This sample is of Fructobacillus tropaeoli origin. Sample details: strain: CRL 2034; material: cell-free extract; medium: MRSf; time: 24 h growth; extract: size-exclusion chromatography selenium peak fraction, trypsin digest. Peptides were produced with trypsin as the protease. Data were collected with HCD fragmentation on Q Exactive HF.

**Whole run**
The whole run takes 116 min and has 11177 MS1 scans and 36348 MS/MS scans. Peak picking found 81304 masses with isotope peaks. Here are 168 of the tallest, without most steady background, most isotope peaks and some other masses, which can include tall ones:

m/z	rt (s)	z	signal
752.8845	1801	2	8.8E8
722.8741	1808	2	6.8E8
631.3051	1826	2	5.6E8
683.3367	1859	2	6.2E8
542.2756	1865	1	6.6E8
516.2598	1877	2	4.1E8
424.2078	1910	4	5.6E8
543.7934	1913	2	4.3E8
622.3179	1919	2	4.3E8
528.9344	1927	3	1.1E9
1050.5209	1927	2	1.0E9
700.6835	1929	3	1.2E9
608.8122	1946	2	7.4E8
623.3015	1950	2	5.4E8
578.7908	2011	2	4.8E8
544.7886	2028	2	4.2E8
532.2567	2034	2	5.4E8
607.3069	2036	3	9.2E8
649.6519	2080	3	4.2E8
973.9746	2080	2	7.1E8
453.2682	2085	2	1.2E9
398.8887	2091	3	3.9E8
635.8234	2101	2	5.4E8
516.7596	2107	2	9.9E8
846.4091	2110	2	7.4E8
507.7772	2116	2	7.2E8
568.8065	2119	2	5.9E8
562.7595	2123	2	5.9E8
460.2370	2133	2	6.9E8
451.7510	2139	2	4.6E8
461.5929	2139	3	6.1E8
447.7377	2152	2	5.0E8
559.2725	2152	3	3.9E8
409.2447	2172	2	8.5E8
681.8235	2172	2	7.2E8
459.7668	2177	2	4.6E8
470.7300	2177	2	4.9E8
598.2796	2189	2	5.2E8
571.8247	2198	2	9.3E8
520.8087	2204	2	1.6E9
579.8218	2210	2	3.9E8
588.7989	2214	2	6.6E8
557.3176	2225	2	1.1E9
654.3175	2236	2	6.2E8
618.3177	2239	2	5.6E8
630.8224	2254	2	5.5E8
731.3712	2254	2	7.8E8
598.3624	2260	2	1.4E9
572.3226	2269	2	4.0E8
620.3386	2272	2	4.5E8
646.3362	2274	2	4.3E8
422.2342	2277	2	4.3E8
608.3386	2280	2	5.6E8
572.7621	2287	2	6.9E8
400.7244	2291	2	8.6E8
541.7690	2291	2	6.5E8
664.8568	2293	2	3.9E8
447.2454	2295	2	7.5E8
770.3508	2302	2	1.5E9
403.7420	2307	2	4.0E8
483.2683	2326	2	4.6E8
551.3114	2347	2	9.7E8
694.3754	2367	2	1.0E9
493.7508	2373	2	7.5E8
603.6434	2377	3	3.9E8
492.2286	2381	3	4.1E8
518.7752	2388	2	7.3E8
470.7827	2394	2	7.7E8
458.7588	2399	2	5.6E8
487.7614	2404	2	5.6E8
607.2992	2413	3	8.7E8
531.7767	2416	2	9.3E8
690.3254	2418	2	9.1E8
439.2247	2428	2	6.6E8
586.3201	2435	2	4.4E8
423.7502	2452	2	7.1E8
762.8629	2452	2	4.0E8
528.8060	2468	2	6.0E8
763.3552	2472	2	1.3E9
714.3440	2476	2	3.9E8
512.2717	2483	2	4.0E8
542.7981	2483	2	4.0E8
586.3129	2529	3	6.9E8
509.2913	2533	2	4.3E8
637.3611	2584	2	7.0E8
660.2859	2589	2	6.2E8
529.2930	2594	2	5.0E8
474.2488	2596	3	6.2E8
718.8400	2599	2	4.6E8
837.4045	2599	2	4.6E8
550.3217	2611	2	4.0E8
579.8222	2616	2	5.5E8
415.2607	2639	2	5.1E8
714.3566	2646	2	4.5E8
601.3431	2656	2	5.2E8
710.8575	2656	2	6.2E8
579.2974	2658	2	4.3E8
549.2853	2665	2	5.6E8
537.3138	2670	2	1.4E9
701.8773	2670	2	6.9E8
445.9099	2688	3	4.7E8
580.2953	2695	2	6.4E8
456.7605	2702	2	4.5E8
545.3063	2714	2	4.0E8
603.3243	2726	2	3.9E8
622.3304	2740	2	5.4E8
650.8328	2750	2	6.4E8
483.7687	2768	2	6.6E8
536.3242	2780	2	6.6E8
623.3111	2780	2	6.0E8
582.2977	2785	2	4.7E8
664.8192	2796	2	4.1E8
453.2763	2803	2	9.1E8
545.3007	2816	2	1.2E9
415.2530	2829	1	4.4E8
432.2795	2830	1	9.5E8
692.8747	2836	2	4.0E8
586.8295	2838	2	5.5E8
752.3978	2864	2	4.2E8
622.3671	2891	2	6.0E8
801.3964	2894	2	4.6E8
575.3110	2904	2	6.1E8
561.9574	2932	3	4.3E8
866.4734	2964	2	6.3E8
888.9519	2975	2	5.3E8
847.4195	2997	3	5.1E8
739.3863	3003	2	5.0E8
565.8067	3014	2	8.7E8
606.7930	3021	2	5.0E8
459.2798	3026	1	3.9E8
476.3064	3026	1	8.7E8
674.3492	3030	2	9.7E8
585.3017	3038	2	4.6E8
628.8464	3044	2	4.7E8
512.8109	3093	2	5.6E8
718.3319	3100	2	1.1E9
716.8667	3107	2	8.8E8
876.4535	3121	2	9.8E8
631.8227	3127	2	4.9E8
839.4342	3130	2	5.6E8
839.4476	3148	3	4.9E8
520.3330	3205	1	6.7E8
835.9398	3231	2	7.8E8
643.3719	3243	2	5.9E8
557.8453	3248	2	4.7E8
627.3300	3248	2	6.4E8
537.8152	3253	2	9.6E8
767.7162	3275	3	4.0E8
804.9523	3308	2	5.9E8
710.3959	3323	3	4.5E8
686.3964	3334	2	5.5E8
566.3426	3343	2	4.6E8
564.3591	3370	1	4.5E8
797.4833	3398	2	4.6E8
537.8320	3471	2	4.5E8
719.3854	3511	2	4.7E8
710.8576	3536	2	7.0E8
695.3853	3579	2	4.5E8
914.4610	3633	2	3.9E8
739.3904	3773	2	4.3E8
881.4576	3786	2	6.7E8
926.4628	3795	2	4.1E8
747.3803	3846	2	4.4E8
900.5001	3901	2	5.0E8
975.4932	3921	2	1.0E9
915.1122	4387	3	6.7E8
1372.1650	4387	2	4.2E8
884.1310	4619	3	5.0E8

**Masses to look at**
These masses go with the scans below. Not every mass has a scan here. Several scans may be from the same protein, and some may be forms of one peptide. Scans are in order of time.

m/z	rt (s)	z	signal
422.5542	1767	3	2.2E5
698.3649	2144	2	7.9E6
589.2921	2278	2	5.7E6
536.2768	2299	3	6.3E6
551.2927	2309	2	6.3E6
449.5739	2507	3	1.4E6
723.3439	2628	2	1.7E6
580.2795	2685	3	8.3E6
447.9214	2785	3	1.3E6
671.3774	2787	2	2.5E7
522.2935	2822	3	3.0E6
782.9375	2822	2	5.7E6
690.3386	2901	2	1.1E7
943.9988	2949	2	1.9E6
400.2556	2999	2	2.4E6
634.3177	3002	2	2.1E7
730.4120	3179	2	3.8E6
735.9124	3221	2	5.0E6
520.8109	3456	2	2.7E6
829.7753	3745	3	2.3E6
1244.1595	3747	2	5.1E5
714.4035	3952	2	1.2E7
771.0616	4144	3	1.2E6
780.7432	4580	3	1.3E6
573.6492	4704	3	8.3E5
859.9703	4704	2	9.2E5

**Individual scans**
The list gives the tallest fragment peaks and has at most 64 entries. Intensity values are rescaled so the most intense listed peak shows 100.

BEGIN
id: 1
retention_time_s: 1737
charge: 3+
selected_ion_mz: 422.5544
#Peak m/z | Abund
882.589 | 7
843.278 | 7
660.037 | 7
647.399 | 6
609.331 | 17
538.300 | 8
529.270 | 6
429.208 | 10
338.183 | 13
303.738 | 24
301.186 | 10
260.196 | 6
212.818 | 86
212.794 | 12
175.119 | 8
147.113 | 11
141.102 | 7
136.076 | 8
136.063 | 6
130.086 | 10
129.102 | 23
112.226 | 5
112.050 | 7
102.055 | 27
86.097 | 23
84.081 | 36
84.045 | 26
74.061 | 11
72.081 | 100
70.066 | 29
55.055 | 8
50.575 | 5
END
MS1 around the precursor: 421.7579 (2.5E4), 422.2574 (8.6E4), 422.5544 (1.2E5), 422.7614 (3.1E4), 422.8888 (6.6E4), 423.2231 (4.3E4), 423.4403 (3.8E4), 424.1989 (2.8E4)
Ions assigned:
72.08,Imm-V
74.06,Imm-T
84.05,Imm-E-H2O
84.08,Imm-K-NH3
102.06,Imm-E
136.08,Imm-Y
175.12,y1
338.18,y2
429.21,b4
538.30,y4
609.33,y5
Sequence: KGDQVEATVYR
ID confidence: 0.99

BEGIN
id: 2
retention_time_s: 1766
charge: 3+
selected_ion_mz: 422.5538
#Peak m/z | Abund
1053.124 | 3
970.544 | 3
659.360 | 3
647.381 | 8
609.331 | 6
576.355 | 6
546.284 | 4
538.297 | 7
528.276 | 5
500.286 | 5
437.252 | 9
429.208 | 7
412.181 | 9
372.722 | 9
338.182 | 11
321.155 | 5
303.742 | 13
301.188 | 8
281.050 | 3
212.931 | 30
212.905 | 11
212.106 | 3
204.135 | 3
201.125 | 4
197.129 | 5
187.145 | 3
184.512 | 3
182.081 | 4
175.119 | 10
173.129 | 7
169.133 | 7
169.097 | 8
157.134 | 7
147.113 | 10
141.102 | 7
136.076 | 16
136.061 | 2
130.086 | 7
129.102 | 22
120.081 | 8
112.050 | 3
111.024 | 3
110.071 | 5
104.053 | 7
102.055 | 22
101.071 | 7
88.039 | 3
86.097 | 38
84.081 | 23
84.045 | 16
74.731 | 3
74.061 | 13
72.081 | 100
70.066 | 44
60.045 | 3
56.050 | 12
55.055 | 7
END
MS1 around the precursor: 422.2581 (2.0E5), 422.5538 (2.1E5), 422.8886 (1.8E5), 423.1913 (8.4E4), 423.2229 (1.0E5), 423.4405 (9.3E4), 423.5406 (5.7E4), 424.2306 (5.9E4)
The same precursor as scan 1 and at about the same time. The peaks in common include that scan's b4, y1, y2, y4 and y5.
Ions assigned:
72.08,Imm-V
74.06,Imm-T
84.05,Imm-E-H2O
84.08,Imm-K-NH3
88.04,Imm-D
101.07,Imm-Q
102.06,Imm-E
136.08,Imm-Y
169.10,b2-NH3
175.12,y1
321.16,y2-NH3
338.18,y2
412.18,b4-NH3
429.21,b4
437.25,y3
528.28,b5
538.30,y4
609.33,y5
Sequence: KGDQVEATVYR
ID confidence: 0.99

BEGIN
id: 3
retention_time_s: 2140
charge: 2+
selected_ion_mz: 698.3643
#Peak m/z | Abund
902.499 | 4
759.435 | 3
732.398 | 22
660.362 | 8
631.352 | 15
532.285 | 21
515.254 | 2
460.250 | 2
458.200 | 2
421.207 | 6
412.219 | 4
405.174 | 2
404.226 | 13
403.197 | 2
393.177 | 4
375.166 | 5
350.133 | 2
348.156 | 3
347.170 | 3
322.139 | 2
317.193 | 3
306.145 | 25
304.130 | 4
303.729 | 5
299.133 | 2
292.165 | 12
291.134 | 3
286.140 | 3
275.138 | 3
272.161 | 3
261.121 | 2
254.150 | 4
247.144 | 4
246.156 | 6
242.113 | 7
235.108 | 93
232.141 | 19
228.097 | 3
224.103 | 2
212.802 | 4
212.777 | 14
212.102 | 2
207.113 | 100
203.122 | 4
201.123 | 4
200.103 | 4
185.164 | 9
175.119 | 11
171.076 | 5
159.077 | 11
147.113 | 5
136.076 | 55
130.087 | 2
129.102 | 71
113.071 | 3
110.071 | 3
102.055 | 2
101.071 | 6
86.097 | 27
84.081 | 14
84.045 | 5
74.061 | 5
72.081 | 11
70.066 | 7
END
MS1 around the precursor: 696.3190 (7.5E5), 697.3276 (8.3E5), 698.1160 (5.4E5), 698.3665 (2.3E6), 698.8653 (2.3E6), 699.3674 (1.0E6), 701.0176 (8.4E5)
Ions assigned:
72.08,Imm-V
74.06,Imm-T
84.05,Imm-E-H2O
84.08,Imm-K-NH3
86.10,Imm-L/I
102.06,Imm-E
136.08,Imm-Y
175.12,y1
232.14,y2
275.14,b2-NH3
286.14,internal-LDG
292.17,b2
347.17,y3
403.20,b3-H2O
421.21,b3
460.25,y4
660.36,y6
759.44,y7
Sequence: YKETDVTVLDGR
ID confidence: 0.75

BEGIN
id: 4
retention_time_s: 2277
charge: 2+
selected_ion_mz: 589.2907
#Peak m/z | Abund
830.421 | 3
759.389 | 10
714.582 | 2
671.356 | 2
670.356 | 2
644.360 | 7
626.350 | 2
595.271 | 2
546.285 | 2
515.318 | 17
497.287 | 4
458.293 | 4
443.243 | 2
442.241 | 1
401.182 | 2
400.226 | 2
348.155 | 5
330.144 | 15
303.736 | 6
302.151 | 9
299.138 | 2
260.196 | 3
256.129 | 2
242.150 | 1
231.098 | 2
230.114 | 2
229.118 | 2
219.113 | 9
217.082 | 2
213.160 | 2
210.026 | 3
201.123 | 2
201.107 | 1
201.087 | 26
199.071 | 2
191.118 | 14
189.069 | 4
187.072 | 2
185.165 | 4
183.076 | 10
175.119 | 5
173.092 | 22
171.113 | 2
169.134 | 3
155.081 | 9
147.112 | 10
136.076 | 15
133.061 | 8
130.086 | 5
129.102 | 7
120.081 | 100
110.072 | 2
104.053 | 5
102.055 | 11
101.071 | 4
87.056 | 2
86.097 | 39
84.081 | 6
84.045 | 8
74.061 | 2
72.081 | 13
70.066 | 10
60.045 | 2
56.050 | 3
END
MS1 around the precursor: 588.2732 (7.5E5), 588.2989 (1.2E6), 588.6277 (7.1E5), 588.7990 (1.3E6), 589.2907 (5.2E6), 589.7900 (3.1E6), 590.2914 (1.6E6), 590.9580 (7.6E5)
Ions assigned: no assignments
Sequence: no confident match

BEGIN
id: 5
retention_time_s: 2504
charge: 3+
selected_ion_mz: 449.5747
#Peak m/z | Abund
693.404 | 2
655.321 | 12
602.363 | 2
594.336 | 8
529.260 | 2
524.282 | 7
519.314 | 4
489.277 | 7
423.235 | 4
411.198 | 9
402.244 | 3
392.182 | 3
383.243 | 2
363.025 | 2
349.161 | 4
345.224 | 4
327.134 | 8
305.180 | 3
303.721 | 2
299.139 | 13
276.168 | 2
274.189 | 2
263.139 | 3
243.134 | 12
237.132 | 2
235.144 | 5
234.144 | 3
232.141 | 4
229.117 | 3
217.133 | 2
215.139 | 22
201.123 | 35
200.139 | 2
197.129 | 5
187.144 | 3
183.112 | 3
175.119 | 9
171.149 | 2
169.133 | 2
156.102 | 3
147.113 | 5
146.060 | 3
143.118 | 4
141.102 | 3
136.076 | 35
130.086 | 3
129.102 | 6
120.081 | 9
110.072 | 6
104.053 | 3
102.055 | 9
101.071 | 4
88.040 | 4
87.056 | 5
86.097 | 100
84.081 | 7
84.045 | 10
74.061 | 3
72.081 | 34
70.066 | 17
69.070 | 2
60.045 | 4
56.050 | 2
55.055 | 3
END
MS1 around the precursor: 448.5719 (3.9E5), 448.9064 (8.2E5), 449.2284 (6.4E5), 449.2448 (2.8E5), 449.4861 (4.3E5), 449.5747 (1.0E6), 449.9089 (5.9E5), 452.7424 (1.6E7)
Ions assigned:
70.07,Imm-P
72.08,Imm-V
74.06,y1++
84.08,Imm-K-NH3
86.10,Imm-L/I
87.06,Imm-N
88.04,a1
110.07,Imm-H
129.10,y1-H2O
130.09,y1-NH3
136.08,Imm-Y
147.11,y1
169.13,internal-VP-CO
197.13,internal-VP
201.12,a2
229.12,b2
235.14,internal-YV-CO
237.13,internal-HV
263.14,internal-YV
299.14,internal-YY-CO
327.13,internal-YY
349.16,internal-PNH
383.24,y3
392.18,b3
594.34,y5
693.40,y6
Sequence: DIYYVVPNHVK
ID confidence: 0.98

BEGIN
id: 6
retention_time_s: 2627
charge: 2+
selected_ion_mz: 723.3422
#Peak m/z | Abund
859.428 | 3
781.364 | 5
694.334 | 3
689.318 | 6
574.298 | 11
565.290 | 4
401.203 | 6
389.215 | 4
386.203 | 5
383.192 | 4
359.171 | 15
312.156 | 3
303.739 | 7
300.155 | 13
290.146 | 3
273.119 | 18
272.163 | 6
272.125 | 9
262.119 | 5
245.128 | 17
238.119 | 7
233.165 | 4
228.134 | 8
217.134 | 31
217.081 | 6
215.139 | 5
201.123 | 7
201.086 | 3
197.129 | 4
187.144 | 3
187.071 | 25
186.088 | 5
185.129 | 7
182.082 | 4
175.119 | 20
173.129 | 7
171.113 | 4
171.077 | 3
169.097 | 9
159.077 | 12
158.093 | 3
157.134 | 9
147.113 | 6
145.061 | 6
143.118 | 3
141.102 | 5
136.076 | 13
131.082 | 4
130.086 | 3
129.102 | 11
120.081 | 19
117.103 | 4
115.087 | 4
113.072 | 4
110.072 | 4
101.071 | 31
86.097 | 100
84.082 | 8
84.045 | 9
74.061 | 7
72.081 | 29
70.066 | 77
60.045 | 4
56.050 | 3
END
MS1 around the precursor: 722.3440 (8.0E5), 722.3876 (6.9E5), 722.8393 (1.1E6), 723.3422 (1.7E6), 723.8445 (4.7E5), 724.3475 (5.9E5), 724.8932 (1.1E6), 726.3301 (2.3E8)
Ions assigned:
72.08,Imm-V
74.06,Imm-T
84.05,Imm-Q-NH3
86.10,Imm-L/I
101.07,Imm-Q
158.09,y1-NH3
159.08,a2
175.12,y1
187.07,b2
272.16,a3
273.12,y2-NH3
290.15,y2
300.16,b3
389.22,y3
401.20,internal-LADT
574.30,y5
689.32,y6
859.43,y8
Sequence: DALADTGLDGQVDR
ID confidence: 0.75

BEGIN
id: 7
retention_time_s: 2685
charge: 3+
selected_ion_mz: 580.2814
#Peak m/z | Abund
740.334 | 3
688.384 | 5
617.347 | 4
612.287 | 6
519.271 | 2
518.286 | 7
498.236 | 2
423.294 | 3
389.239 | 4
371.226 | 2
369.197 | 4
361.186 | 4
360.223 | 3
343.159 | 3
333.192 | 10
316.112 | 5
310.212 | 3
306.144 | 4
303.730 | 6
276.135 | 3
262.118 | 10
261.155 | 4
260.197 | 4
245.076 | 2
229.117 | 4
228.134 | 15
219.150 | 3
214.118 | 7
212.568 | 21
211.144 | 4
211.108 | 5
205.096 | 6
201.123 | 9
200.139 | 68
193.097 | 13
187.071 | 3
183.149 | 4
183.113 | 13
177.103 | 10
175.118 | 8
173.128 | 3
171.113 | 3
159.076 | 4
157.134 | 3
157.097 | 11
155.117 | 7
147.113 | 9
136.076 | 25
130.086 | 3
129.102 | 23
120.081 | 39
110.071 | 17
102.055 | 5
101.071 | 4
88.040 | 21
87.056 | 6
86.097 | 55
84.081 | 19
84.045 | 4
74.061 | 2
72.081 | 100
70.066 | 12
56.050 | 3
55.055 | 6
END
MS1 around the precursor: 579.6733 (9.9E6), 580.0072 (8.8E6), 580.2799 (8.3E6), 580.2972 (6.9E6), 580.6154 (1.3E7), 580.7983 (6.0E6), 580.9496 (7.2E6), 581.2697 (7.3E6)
Ions assigned:
72.08,Imm-V
74.06,Imm-T
84.05,Imm-E-H2O
87.06,Imm-N
101.07,Imm-Q
102.06,Imm-E
110.07,Imm-H
120.08,Imm-F
129.10,a2
136.08,Imm-Y
157.10,b2
175.12,y1
214.12,b3
262.12,internal-GGF
276.14,internal-GFA
306.14,internal-TGF
333.19,a4
361.19,b4
369.20,y3
498.24,y4
612.29,y5
740.33,y6
Sequence: VGGFVTGFAYQNEGHR
ID confidence: 0.99
Probably mixed in: NLDEAVEELK (2+, m/z 580.30): y1 147.11, b2 228.13, y2 260.20, b3 343.16, y3 389.24, y5 617.35, y6 688.38

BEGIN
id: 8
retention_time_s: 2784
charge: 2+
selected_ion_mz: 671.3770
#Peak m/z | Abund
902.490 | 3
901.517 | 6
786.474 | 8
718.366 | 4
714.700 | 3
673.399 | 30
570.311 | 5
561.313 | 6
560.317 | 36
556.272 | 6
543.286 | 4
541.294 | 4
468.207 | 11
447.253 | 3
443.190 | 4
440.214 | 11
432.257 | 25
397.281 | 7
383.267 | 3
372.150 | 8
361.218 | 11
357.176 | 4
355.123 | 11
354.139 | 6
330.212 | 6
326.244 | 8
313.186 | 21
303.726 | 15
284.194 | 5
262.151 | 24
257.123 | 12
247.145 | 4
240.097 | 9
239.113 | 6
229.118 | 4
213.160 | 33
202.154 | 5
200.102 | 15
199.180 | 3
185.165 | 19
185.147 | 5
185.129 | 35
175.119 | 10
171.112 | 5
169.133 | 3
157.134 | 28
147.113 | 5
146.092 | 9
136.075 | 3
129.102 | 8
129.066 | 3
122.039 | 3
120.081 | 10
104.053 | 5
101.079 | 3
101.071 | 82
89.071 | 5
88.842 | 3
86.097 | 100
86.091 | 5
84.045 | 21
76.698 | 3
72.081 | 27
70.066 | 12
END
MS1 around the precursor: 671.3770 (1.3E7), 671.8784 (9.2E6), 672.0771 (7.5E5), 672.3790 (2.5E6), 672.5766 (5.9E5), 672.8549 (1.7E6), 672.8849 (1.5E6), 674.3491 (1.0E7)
Ions assigned:
72.08,Imm-V
84.05,Imm-Q-NH3
86.10,Imm-L/I
101.07,Imm-Q
157.13,a2
171.11,internal-AV
175.12,y1
185.13,b2
200.10,internal-AQ
229.12,internal-DI
257.12,internal-QQ
262.15,y2
313.19,b3
357.18,internal-QDI
361.22,y3
372.15,internal-QQD
432.26,y4
443.19,internal-AQQD
543.29,y5-NH3
556.27,b5
560.32,y5
570.31,y10-H2O++
673.40,y6
786.47,y7
901.52,y8
Sequence: LAQQDIIQAVSR
ID confidence: 0.99

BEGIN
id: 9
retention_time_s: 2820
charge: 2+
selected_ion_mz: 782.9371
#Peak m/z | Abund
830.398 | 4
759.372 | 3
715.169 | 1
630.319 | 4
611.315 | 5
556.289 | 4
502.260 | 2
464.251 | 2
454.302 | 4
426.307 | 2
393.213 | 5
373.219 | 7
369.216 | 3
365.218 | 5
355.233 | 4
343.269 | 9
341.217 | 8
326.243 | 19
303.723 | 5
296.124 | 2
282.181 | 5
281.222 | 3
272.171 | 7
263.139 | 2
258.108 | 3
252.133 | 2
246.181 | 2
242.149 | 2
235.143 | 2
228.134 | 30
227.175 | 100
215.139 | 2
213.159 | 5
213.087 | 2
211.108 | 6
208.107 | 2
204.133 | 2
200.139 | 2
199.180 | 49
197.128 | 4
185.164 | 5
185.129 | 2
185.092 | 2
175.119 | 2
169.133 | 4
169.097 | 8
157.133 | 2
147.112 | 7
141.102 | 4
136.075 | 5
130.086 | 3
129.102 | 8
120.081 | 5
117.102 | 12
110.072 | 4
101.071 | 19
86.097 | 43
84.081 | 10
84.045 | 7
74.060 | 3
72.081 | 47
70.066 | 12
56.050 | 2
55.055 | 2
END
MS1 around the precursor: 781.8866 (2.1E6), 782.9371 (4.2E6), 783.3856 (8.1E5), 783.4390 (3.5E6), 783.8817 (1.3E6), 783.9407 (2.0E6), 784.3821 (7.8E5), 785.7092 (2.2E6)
Ions assigned:
70.07,Imm-P
72.08,Imm-V
74.06,Imm-T
84.05,Imm-E-H2O
86.10,Imm-L/I
101.07,Imm-Q
141.10,internal-PA-CO
157.13,internal-AL-CO
169.10,internal-PA
175.12,y1
185.13,internal-AL
185.16,internal-LV-CO
199.18,a2
200.14,internal-VQ-CO
213.16,internal-LV
227.18,b2
228.13,internal-VQ
258.11,internal-EQ
272.17,y2
282.18,internal-PAL
326.24,b3
341.22,internal-LVQ
373.22,y3
426.31,a4
454.30,b4
502.26,y4
556.29,y10++
611.32,y11-H2O++
630.32,y5
830.40,y7
Sequence: LLVQPALAEQETPR
ID confidence: 0.99

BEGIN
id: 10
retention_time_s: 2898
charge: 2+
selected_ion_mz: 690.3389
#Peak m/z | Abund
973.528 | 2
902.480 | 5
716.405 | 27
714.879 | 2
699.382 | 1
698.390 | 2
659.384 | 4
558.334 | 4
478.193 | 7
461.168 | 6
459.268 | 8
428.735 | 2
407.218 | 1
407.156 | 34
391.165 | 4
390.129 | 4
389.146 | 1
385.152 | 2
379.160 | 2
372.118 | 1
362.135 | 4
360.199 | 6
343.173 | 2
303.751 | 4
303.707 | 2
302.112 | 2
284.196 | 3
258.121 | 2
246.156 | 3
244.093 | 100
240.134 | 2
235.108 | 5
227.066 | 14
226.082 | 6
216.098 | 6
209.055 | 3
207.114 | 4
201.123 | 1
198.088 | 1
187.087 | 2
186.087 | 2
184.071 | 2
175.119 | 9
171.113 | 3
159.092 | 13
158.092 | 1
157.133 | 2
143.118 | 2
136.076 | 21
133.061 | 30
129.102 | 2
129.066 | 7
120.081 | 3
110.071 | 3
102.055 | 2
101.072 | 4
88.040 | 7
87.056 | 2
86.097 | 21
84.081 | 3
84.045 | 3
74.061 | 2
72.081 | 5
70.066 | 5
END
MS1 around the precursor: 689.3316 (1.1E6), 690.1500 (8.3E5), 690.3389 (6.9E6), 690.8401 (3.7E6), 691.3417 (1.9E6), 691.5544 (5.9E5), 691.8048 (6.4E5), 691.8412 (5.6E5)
Ions assigned:
72.08,Imm-V
74.06,Imm-T
84.05,Imm-Q-NH3
87.06,Imm-N
88.04,a1
101.07,Imm-Q
136.08,Imm-Y
158.09,y1-NH3
159.09,Imm-W
175.12,y1
186.09,internal-NA
201.12,internal-TV
207.11,internal-YA-CO
216.10,a2
226.08,b2-H2O
227.07,b2-NH3
235.11,internal-YA
244.09,b2
246.16,y2
258.12,internal-AW
343.17,y3-NH3
360.20,y3
379.16,a3
389.15,b3-H2O
390.13,b3-NH3
407.16,b3
459.27,y4
461.17,b4-NH3
478.19,b4
558.33,y5
659.38,y6
698.39,y7-H2O
699.38,y7-NH3
716.41,y7
902.48,y8
973.53,y9
Sequence: DQYAWGTVVNAR
ID confidence: 0.99

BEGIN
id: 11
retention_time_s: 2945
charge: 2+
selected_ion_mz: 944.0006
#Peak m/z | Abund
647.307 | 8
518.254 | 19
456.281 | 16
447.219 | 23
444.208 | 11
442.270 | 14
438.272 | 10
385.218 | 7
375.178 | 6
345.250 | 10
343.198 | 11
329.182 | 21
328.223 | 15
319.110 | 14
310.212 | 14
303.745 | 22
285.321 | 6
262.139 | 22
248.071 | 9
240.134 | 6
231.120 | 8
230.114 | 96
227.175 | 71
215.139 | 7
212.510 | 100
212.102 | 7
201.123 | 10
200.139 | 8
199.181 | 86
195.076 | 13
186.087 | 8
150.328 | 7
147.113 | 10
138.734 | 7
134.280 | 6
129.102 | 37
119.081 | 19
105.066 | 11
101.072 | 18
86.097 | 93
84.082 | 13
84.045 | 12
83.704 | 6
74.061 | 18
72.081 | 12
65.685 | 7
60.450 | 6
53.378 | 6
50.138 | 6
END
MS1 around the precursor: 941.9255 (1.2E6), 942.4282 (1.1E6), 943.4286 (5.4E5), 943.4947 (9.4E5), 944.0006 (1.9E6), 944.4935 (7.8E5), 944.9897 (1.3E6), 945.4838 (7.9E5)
Ions assigned:
72.08,Imm-V
74.06,Imm-T
84.05,Imm-E-H2O
84.08,Imm-K-NH3
86.10,Imm-L/I
101.07,Imm-Q
186.09,internal-GQ
199.18,a2
212.10,internal-TQ-H2O
215.14,internal-IT
227.18,b2
230.11,internal-TQ
262.14,y2
310.21,b3-H2O
328.22,b3
329.18,internal-TQV
343.20,internal-ITQ
385.22,internal-AGQK
438.27,b4-H2O
444.21,internal-TQVD
447.22,y4
456.28,b4
518.25,y5
Sequence: LITQVDGGIQLTEAGQKD with an M+1 precursor
ID confidence: 0.90

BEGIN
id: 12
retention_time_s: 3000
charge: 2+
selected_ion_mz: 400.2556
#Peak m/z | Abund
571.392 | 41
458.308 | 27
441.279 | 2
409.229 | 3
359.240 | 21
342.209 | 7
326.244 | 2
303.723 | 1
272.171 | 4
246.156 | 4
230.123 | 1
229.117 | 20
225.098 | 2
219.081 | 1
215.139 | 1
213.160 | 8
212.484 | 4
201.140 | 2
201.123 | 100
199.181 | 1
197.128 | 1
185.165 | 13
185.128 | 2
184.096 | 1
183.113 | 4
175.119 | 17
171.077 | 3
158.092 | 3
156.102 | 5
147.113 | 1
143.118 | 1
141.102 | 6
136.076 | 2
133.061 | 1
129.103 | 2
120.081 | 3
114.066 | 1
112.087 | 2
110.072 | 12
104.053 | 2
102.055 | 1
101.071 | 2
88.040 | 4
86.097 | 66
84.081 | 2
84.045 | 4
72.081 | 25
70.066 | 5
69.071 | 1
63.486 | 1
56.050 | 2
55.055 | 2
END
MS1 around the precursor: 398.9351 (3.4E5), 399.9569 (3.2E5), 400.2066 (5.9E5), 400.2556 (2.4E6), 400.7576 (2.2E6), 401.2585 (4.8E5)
Ions assigned:
72.08,Imm-V
86.10,Imm-L/I
88.04,a1
112.09,Imm-R-NH3
158.09,y1-NH3
175.12,y1
185.13,internal-LA
185.17,internal-LV-CO
201.12,a2
213.16,internal-LV
229.12,b2
246.16,y2
326.24,internal-ILV
359.24,y3
458.31,y4
571.39,y5
Sequence: DILVLAR
ID confidence: 0.95
Other candidates: DILVIAR [0.05]
Mass alone cannot separate the I and L versions.

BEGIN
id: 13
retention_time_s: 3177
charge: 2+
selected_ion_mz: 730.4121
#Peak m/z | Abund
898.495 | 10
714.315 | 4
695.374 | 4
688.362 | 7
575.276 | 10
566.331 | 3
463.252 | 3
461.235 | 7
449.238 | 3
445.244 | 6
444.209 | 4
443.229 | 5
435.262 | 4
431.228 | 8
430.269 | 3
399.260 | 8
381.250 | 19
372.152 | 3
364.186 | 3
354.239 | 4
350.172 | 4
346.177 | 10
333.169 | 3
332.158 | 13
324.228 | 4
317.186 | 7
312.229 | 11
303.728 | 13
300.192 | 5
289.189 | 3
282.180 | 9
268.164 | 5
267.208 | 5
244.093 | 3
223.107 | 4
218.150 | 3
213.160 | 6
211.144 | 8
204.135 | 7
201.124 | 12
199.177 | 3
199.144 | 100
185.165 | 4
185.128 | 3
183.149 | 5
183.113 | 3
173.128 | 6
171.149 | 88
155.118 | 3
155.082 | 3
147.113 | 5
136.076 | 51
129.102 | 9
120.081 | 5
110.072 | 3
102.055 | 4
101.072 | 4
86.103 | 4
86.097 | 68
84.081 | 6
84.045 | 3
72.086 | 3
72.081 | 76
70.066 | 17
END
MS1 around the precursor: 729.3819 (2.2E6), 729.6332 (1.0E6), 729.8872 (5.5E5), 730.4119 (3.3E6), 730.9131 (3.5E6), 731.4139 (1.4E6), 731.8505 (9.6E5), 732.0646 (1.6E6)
Ions assigned:
70.07,Imm-P
72.08,Imm-V
84.05,Imm-E-H2O
84.08,Imm-K-NH3
86.10,Imm-L/I
101.07,Imm-Q
102.06,Imm-E
129.10,y1-H2O
136.08,Imm-Y
147.11,y1
171.15,a2
173.13,internal-LS-CO
183.11,internal-LS-H2O
183.15,internal-PL-CO
185.17,internal-VL-CO
199.14,b2
201.12,internal-LS
204.14,y2
211.14,internal-PL
213.16,internal-VL
282.18,internal-VLS-H2O
300.19,internal-VLS
312.23,b3
324.23,internal-PLL
346.18,internal-LSY-H2O
364.19,internal-LSY
372.15,internal-NQE
381.25,b4-H2O
399.26,b4
443.23,y4-H2O
444.21,y4-NH3
461.24,y4
463.25,internal-VLSY
566.33,internal-PLLNQ
575.28,y5
688.36,y6
695.37,internal-PLLNQE
898.50,y8
Sequence: VVLSYPLLNQEGK
ID confidence: 0.99

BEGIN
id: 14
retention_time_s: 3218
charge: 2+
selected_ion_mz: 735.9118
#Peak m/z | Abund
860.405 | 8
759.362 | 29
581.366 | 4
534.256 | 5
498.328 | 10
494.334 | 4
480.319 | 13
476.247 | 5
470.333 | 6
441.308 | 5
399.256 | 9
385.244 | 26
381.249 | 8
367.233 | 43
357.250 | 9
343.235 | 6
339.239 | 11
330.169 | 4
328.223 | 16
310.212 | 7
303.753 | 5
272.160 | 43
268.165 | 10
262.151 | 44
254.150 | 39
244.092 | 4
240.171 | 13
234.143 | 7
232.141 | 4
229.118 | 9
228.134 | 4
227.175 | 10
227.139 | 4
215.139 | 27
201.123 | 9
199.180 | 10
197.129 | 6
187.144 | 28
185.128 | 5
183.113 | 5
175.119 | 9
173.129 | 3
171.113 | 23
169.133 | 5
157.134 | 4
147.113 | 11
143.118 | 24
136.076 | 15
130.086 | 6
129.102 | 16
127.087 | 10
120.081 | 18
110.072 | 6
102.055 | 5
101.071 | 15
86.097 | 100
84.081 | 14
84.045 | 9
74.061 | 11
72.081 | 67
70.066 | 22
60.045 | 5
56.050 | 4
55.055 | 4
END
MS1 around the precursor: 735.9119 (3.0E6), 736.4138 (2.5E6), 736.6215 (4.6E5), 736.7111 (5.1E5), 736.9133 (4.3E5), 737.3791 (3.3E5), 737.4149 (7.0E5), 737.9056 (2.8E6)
Ions assigned:
60.05,Imm-S
70.07,Imm-P
72.08,Imm-V
74.06,Imm-T
84.05,Imm-E-H2O
86.10,Imm-L/I
102.06,Imm-E
143.12,a2
171.11,b2
173.13,internal-VT-CO
175.12,y1
183.11,internal-VT-H2O
187.14,internal-TI-CO
197.13,internal-TI-H2O
199.18,internal-IL-CO
201.12,internal-VT
215.14,internal-TI
227.18,internal-IL
229.12,internal-EV
254.15,b3-H2O
262.15,y2
272.16,b3
310.21,internal-TIL-H2O
328.22,internal-TIL
357.25,a4
367.23,b4-H2O
385.24,b4
441.31,internal-TILL
470.33,a5
476.25,y4
480.32,b5-H2O
498.33,b5
759.36,y7
860.41,y8
Sequence: AVTILLTPGEVDSR
ID confidence: 0.99

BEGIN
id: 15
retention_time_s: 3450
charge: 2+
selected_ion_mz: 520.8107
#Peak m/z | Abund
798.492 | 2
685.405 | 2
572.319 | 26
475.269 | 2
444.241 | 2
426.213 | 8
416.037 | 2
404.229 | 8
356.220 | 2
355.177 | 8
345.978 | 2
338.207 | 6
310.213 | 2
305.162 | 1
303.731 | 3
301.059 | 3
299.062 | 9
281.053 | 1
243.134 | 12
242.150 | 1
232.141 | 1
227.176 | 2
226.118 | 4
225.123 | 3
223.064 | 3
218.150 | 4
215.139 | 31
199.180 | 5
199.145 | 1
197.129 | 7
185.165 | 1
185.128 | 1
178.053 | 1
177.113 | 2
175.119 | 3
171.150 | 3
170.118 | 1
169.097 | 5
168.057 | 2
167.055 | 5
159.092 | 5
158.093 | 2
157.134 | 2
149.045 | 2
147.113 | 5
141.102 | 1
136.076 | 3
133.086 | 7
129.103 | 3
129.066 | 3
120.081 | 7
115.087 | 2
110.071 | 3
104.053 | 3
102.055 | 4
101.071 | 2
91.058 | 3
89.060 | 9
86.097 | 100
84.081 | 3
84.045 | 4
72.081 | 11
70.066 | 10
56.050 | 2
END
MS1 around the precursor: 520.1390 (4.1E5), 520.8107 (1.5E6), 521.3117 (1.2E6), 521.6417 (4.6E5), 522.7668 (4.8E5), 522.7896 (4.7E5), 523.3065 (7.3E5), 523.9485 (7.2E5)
Ions assigned:
70.07,Imm-P
84.05,Imm-E-H2O
84.08,Imm-K-NH3
86.10,Imm-L/I
102.06,a1
129.10,y1-H2O
141.10,internal-PA-CO
147.11,y1
159.09,Imm-W
169.10,internal-PA
199.18,internal-IL-CO
215.14,a2
218.15,y2
225.12,b2-H2O
227.18,internal-IL
243.13,b2
338.21,b3-H2O
355.18,internal-PAW
356.22,b3
404.23,y3
426.21,internal-PAWA
475.27,y4
572.32,y5
685.41,y6
798.49,y7
Sequence: EILLPAWAK
ID confidence: 0.99

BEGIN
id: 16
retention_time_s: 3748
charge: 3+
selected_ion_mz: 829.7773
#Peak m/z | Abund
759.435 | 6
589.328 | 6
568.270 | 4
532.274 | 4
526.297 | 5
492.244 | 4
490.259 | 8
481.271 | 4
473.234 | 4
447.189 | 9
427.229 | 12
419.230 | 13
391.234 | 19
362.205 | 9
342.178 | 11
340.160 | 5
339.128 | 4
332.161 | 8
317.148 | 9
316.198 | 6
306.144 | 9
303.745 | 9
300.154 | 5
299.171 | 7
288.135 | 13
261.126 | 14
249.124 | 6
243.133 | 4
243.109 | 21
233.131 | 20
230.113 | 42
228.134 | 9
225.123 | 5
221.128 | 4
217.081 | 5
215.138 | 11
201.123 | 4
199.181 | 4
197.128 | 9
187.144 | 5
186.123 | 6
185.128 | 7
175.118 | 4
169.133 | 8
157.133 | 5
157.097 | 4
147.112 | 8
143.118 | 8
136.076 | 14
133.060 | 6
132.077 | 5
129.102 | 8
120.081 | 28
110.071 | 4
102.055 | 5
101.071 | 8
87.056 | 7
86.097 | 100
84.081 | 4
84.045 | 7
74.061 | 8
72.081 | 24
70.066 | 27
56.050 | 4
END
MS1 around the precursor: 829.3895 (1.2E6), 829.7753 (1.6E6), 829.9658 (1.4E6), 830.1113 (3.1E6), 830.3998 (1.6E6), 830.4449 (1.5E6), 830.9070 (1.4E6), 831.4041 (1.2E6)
Ions assigned:
70.07,Imm-P
72.08,Imm-V
74.06,y1++
84.05,Imm-E-H2O
84.08,Imm-K-NH3
86.10,Imm-L/I
87.06,Imm-N
101.07,Imm-Q
102.06,Imm-E
120.08,Imm-F
129.10,y1-H2O
147.11,y1
187.14,internal-LT-CO
197.13,internal-LT-H2O
201.12,internal-IS
215.14,internal-LT
217.08,internal-SE
221.13,a2
228.13,internal-VQ
243.11,internal-NQ
249.12,b2
288.14,b3-H2O
306.14,b3
340.16,internal-PNQ
362.21,y3
391.23,a4
419.23,b4
473.23,y4-NH3
490.26,y4
568.27,internal-PNQLD
589.33,y5
759.44,y7
Sequence: FTGIPNQLDQLTISEAGIVQSQK
ID confidence: 0.85

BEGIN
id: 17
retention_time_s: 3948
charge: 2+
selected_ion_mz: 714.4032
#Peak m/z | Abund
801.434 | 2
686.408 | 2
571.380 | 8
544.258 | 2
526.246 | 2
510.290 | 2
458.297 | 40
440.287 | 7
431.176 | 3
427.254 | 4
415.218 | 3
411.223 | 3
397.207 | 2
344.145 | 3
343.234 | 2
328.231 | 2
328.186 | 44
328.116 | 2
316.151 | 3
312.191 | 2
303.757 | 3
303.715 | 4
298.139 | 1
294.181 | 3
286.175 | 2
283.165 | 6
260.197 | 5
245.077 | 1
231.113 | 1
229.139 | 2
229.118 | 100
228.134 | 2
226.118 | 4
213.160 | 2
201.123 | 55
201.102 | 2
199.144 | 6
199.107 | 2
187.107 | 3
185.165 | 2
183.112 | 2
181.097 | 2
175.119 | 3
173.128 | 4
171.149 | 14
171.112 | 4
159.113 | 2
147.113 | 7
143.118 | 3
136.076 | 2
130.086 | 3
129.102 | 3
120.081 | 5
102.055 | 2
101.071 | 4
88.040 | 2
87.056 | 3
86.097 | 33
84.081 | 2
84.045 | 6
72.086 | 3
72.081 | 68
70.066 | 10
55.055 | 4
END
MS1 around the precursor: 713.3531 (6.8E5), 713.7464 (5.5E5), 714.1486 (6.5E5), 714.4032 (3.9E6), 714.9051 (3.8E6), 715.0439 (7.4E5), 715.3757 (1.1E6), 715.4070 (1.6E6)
Ions assigned:
70.07,Imm-P
72.08,Imm-V
84.08,Imm-K-NH3
86.10,Imm-L/I
88.04,a1
129.10,y1-H2O
130.09,y1-NH3
147.11,y1
159.11,internal-VS-CO
171.11,internal-PT-CO
171.15,internal-VV-CO
181.10,internal-PT-H2O
185.17,internal-LV-CO
187.11,internal-VS
199.11,internal-PT
199.14,internal-VV
201.12,a2
213.16,internal-LV
229.12,b2
260.20,y2
286.18,internal-VVS
294.18,internal-LPT-H2O
298.14,internal-SLD-H2O
312.19,internal-LPT
316.15,internal-SLD
328.19,b3
343.23,y3-H2O
344.15,internal-LDD
415.22,internal-VSLD
427.25,b4
431.18,internal-SLDD
440.29,y4-H2O
458.30,y4
571.38,y5
686.41,y6
801.43,y7
Sequence: DLVVSLDDLPTIK
ID confidence: 0.99

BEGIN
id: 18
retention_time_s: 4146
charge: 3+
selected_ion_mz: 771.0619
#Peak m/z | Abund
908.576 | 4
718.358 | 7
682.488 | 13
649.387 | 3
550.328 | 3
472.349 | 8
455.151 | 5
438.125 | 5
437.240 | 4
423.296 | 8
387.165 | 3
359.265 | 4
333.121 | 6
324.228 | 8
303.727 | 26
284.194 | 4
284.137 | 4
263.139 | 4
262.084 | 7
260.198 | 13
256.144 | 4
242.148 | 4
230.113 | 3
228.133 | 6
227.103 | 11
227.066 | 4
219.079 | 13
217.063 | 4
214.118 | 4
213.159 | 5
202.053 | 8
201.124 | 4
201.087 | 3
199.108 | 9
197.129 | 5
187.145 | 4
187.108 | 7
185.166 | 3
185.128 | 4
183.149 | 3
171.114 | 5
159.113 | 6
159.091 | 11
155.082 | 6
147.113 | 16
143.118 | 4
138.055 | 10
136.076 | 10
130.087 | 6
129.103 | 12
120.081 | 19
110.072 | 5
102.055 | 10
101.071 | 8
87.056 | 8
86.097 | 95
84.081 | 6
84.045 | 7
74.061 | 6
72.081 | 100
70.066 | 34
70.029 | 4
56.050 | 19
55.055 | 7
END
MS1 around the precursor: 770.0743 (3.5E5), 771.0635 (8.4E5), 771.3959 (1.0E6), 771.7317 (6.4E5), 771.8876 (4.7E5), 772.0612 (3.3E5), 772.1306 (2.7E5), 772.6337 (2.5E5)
Ions assigned: no assignments
Sequence: unassigned

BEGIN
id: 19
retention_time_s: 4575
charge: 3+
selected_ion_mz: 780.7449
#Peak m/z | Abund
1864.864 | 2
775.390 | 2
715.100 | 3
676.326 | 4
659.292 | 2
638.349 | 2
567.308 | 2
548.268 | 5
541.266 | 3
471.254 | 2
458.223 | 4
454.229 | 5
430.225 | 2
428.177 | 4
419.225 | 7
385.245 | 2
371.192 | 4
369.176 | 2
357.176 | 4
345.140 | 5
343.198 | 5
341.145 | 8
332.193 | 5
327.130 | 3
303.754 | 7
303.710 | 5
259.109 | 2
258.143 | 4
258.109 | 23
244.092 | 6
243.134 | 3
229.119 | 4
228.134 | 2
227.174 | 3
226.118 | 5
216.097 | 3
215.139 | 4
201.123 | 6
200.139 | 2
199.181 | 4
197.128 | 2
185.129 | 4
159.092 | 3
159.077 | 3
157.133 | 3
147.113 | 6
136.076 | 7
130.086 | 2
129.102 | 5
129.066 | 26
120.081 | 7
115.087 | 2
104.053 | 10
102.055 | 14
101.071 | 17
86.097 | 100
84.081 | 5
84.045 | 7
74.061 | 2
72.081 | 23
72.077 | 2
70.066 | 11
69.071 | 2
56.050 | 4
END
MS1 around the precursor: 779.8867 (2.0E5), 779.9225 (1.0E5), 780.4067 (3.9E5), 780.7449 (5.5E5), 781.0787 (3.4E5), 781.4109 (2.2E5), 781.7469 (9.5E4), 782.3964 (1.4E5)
Ions assigned:
70.07,Imm-P
72.08,Imm-V
74.06,y1++
84.05,Imm-E-H2O
84.08,Imm-K-NH3
86.10,Imm-L/I
101.07,a2
102.06,Imm-E
129.07,b2
129.10,y1-H2O
130.09,y1-NH3
147.11,y1
157.13,internal-LA-CO
185.13,internal-LA
199.18,internal-LL-CO
200.14,internal-QV-CO
201.12,internal-IS
215.14,internal-EI-CO
216.10,internal-QD-CO
226.12,internal-PQ
227.17,internal-LL
228.13,internal-QV
229.12,internal-DL
243.13,internal-EI
244.09,internal-QD
258.11,b3
258.14,y2-NH3
327.13,internal-QES-H2O
332.19,y3
341.15,internal-PQD
343.20,a4
345.14,internal-QES
357.18,internal-QDL
371.19,b4
419.23,y4
428.18,internal-SPQD
454.23,internal-PQDL
458.22,b5
548.27,y5
638.35,internal-PQDLLA
676.33,y6
775.39,y7
Sequence: GAEISPQDLLAILDQVQESGQK with an M+1 precursor
ID confidence: 0.90

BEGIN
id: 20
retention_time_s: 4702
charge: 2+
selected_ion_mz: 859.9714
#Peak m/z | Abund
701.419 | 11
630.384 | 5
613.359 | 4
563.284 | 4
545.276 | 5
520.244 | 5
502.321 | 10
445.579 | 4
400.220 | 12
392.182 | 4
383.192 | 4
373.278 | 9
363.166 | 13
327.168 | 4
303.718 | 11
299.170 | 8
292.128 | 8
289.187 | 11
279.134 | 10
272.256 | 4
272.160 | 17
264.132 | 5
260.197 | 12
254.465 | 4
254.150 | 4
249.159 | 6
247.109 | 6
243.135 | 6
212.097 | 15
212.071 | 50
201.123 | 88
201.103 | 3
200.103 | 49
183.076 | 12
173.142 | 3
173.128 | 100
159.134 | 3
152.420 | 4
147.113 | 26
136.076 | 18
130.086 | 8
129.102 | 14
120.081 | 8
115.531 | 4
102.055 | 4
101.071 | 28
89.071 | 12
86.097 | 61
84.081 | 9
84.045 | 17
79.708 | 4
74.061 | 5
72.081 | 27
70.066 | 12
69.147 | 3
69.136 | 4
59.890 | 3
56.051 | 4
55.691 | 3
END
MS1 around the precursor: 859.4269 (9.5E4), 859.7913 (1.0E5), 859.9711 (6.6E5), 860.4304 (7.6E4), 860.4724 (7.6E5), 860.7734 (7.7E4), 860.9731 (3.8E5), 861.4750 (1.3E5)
Ions assigned:
72.08,Imm-V
74.06,a1
84.05,Imm-E-H2O
84.08,Imm-K-NH3
86.10,Imm-L/I
101.07,Imm-Q
102.06,Imm-E
129.10,y1-H2O
130.09,y1-NH3
136.08,Imm-Y
147.11,y1
173.13,a2
200.10,internal-AQ
201.12,b2
243.14,internal-EL
254.15,b3-H2O
260.20,y2
264.13,internal-QY-CO
272.16,b3
292.13,internal-QY
299.17,internal-VAQ
363.17,internal-AQY
373.28,y3
383.19,b4-NH3
392.18,internal-YLD
400.22,b4
502.32,y4
520.24,internal-QYLD
545.28,b5-H2O
563.28,b5
613.36,y5-NH3
630.38,y5
701.42,y6
Sequence: TVAQYLDQVAQELLK
ID confidence: 0.99

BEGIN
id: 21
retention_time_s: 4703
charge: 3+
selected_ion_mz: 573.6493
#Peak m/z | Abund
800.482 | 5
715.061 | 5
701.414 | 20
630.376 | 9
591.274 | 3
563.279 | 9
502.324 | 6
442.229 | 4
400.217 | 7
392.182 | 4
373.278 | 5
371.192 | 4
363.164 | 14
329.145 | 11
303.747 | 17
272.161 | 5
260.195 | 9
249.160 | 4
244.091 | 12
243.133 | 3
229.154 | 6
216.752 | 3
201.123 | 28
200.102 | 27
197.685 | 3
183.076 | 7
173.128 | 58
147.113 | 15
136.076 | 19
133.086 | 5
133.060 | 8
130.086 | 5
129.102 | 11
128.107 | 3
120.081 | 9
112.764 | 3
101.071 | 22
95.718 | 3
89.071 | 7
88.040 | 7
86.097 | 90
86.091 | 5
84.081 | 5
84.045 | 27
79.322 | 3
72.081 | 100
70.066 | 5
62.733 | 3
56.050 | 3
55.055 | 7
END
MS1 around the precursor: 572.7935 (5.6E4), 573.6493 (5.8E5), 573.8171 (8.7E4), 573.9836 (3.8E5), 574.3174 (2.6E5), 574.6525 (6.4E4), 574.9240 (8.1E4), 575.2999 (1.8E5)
Same neutral mass as scan 20, in a different charge state and at about the same time. Recurring here: scan 20's b4, b5, y1, y2, y3, y4, y5 and y6.
Ions assigned:
72.08,Imm-V
84.05,Imm-E-H2O
84.08,Imm-K-NH3
86.10,Imm-L/I
88.04,Imm-D
101.07,Imm-Q
129.10,y1-H2O
130.09,y1-NH3
136.08,Imm-Y
147.11,y1
173.13,a2
200.10,internal-AQ
201.12,b2
243.13,internal-EL
244.09,internal-DQ
260.20,y2
272.16,b3
329.15,internal-AQE
363.16,internal-AQY
371.19,internal-QEL
373.28,y3
392.18,internal-YLD
400.22,b4
442.23,internal-AQEL
502.32,y4
563.28,b5
630.38,y5
701.41,y6
800.48,y7
Sequence: TVAQYLDQVAQELLK
ID confidence: 0.99

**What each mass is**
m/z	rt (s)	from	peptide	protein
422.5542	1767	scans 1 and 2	KGDQVEATVYR	Contains S1 domains (A0ABN9YLV5)
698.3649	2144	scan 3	YKETDVTVLDGR (uncertain)	ATP-dependent helicase/DNAse subunit B (AddB) (A0ABN9YMS3) (or a close relative), if the peptide is right
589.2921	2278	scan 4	unlabelled	-
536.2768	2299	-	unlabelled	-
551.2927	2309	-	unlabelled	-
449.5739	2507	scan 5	DIYYVVPNHVK	ATP-dependent helicase/DNAse subunit B (AddB) (A0ABN9YMS3)
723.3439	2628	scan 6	DALADTGLDGQVDR (uncertain)	ATP-dependent helicase/DNAse subunit B (AddB) (A0ABN9YMS3), if the peptide is right
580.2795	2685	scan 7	VGGFVTGFAYQNEGHR	Contains S1 domains (A0ABN9YLV5)
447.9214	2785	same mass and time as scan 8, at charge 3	LAQQDIIQAVSR	Contains S1 domains (A0ABN9YLV5)
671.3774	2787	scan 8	LAQQDIIQAVSR	Contains S1 domains (A0ABN9YLV5)
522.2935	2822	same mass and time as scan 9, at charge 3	LLVQPALAEQETPR	ATP-dependent helicase/DNAse subunit B (AddB) (A0ABN9YMS3)
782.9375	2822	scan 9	LLVQPALAEQETPR	ATP-dependent helicase/DNAse subunit B (AddB) (A0ABN9YMS3)
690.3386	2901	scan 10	DQYAWGTVVNAR	Contains S1 domains (A0ABN9YLV5)
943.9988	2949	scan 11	LITQVDGGIQLTEAGQKD with an M+1 precursor	Contains S1 domains (A0ABN9YLV5)
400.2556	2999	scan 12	DILVLAR	ATP-dependent helicase/DNAse subunit B (AddB) (A0ABN9YMS3)
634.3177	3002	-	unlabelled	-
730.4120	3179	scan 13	VVLSYPLLNQEGK	ATP-dependent helicase/DNAse subunit B (AddB) (A0ABN9YMS3)
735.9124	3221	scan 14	AVTILLTPGEVDSR	ATP-dependent helicase/DNAse subunit B (AddB) (A0ABN9YMS3)
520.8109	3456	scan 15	EILLPAWAK	ATP-dependent helicase/DNAse subunit B (AddB) (A0ABN9YMS3)
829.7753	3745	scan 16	FTGIPNQLDQLTISEAGIVQSQK	ATP-dependent helicase/DNAse subunit B (AddB) (A0ABN9YMS3)
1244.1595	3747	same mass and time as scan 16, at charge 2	FTGIPNQLDQLTISEAGIVQSQK	ATP-dependent helicase/DNAse subunit B (AddB) (A0ABN9YMS3)
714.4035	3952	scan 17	DLVVSLDDLPTIK	Contains S1 domains (A0ABN9YLV5)
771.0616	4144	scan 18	unlabelled	-
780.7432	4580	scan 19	GAEISPQDLLAILDQVQESGQK with an M+1 precursor	ATP-dependent helicase/DNAse subunit B (AddB) (A0ABN9YMS3)
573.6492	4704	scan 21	TVAQYLDQVAQELLK	a variant or close relative of ATP-dependent helicase/DNAse subunit B (AddB) (A0ABN9YMS3)
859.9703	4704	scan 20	TVAQYLDQVAQELLK	a variant or close relative of ATP-dependent helicase/DNAse subunit B (AddB) (A0ABN9YMS3)

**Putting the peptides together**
- Scans 1, 2, 7, 8, 10, 11 and 17: 6 peptides of Contains S1 domains (R53137_KAKDMLNK_00094, A0ABN9YLV5). These scans cover residues 43-58, 71-82, 97-109, 135-146, 156-166 and 277-294 of its 294 residues.
- Scans 5, 9, 12, 13, 14, 15, 16, 19, 20 and 21: 9 peptides of ATP-dependent helicase/DNAse subunit B (AddB) (R53137_KAKDMLNK_00460, A0ABN9YMS3) or of its close relatives. Scans 3 and 6 may belong here too.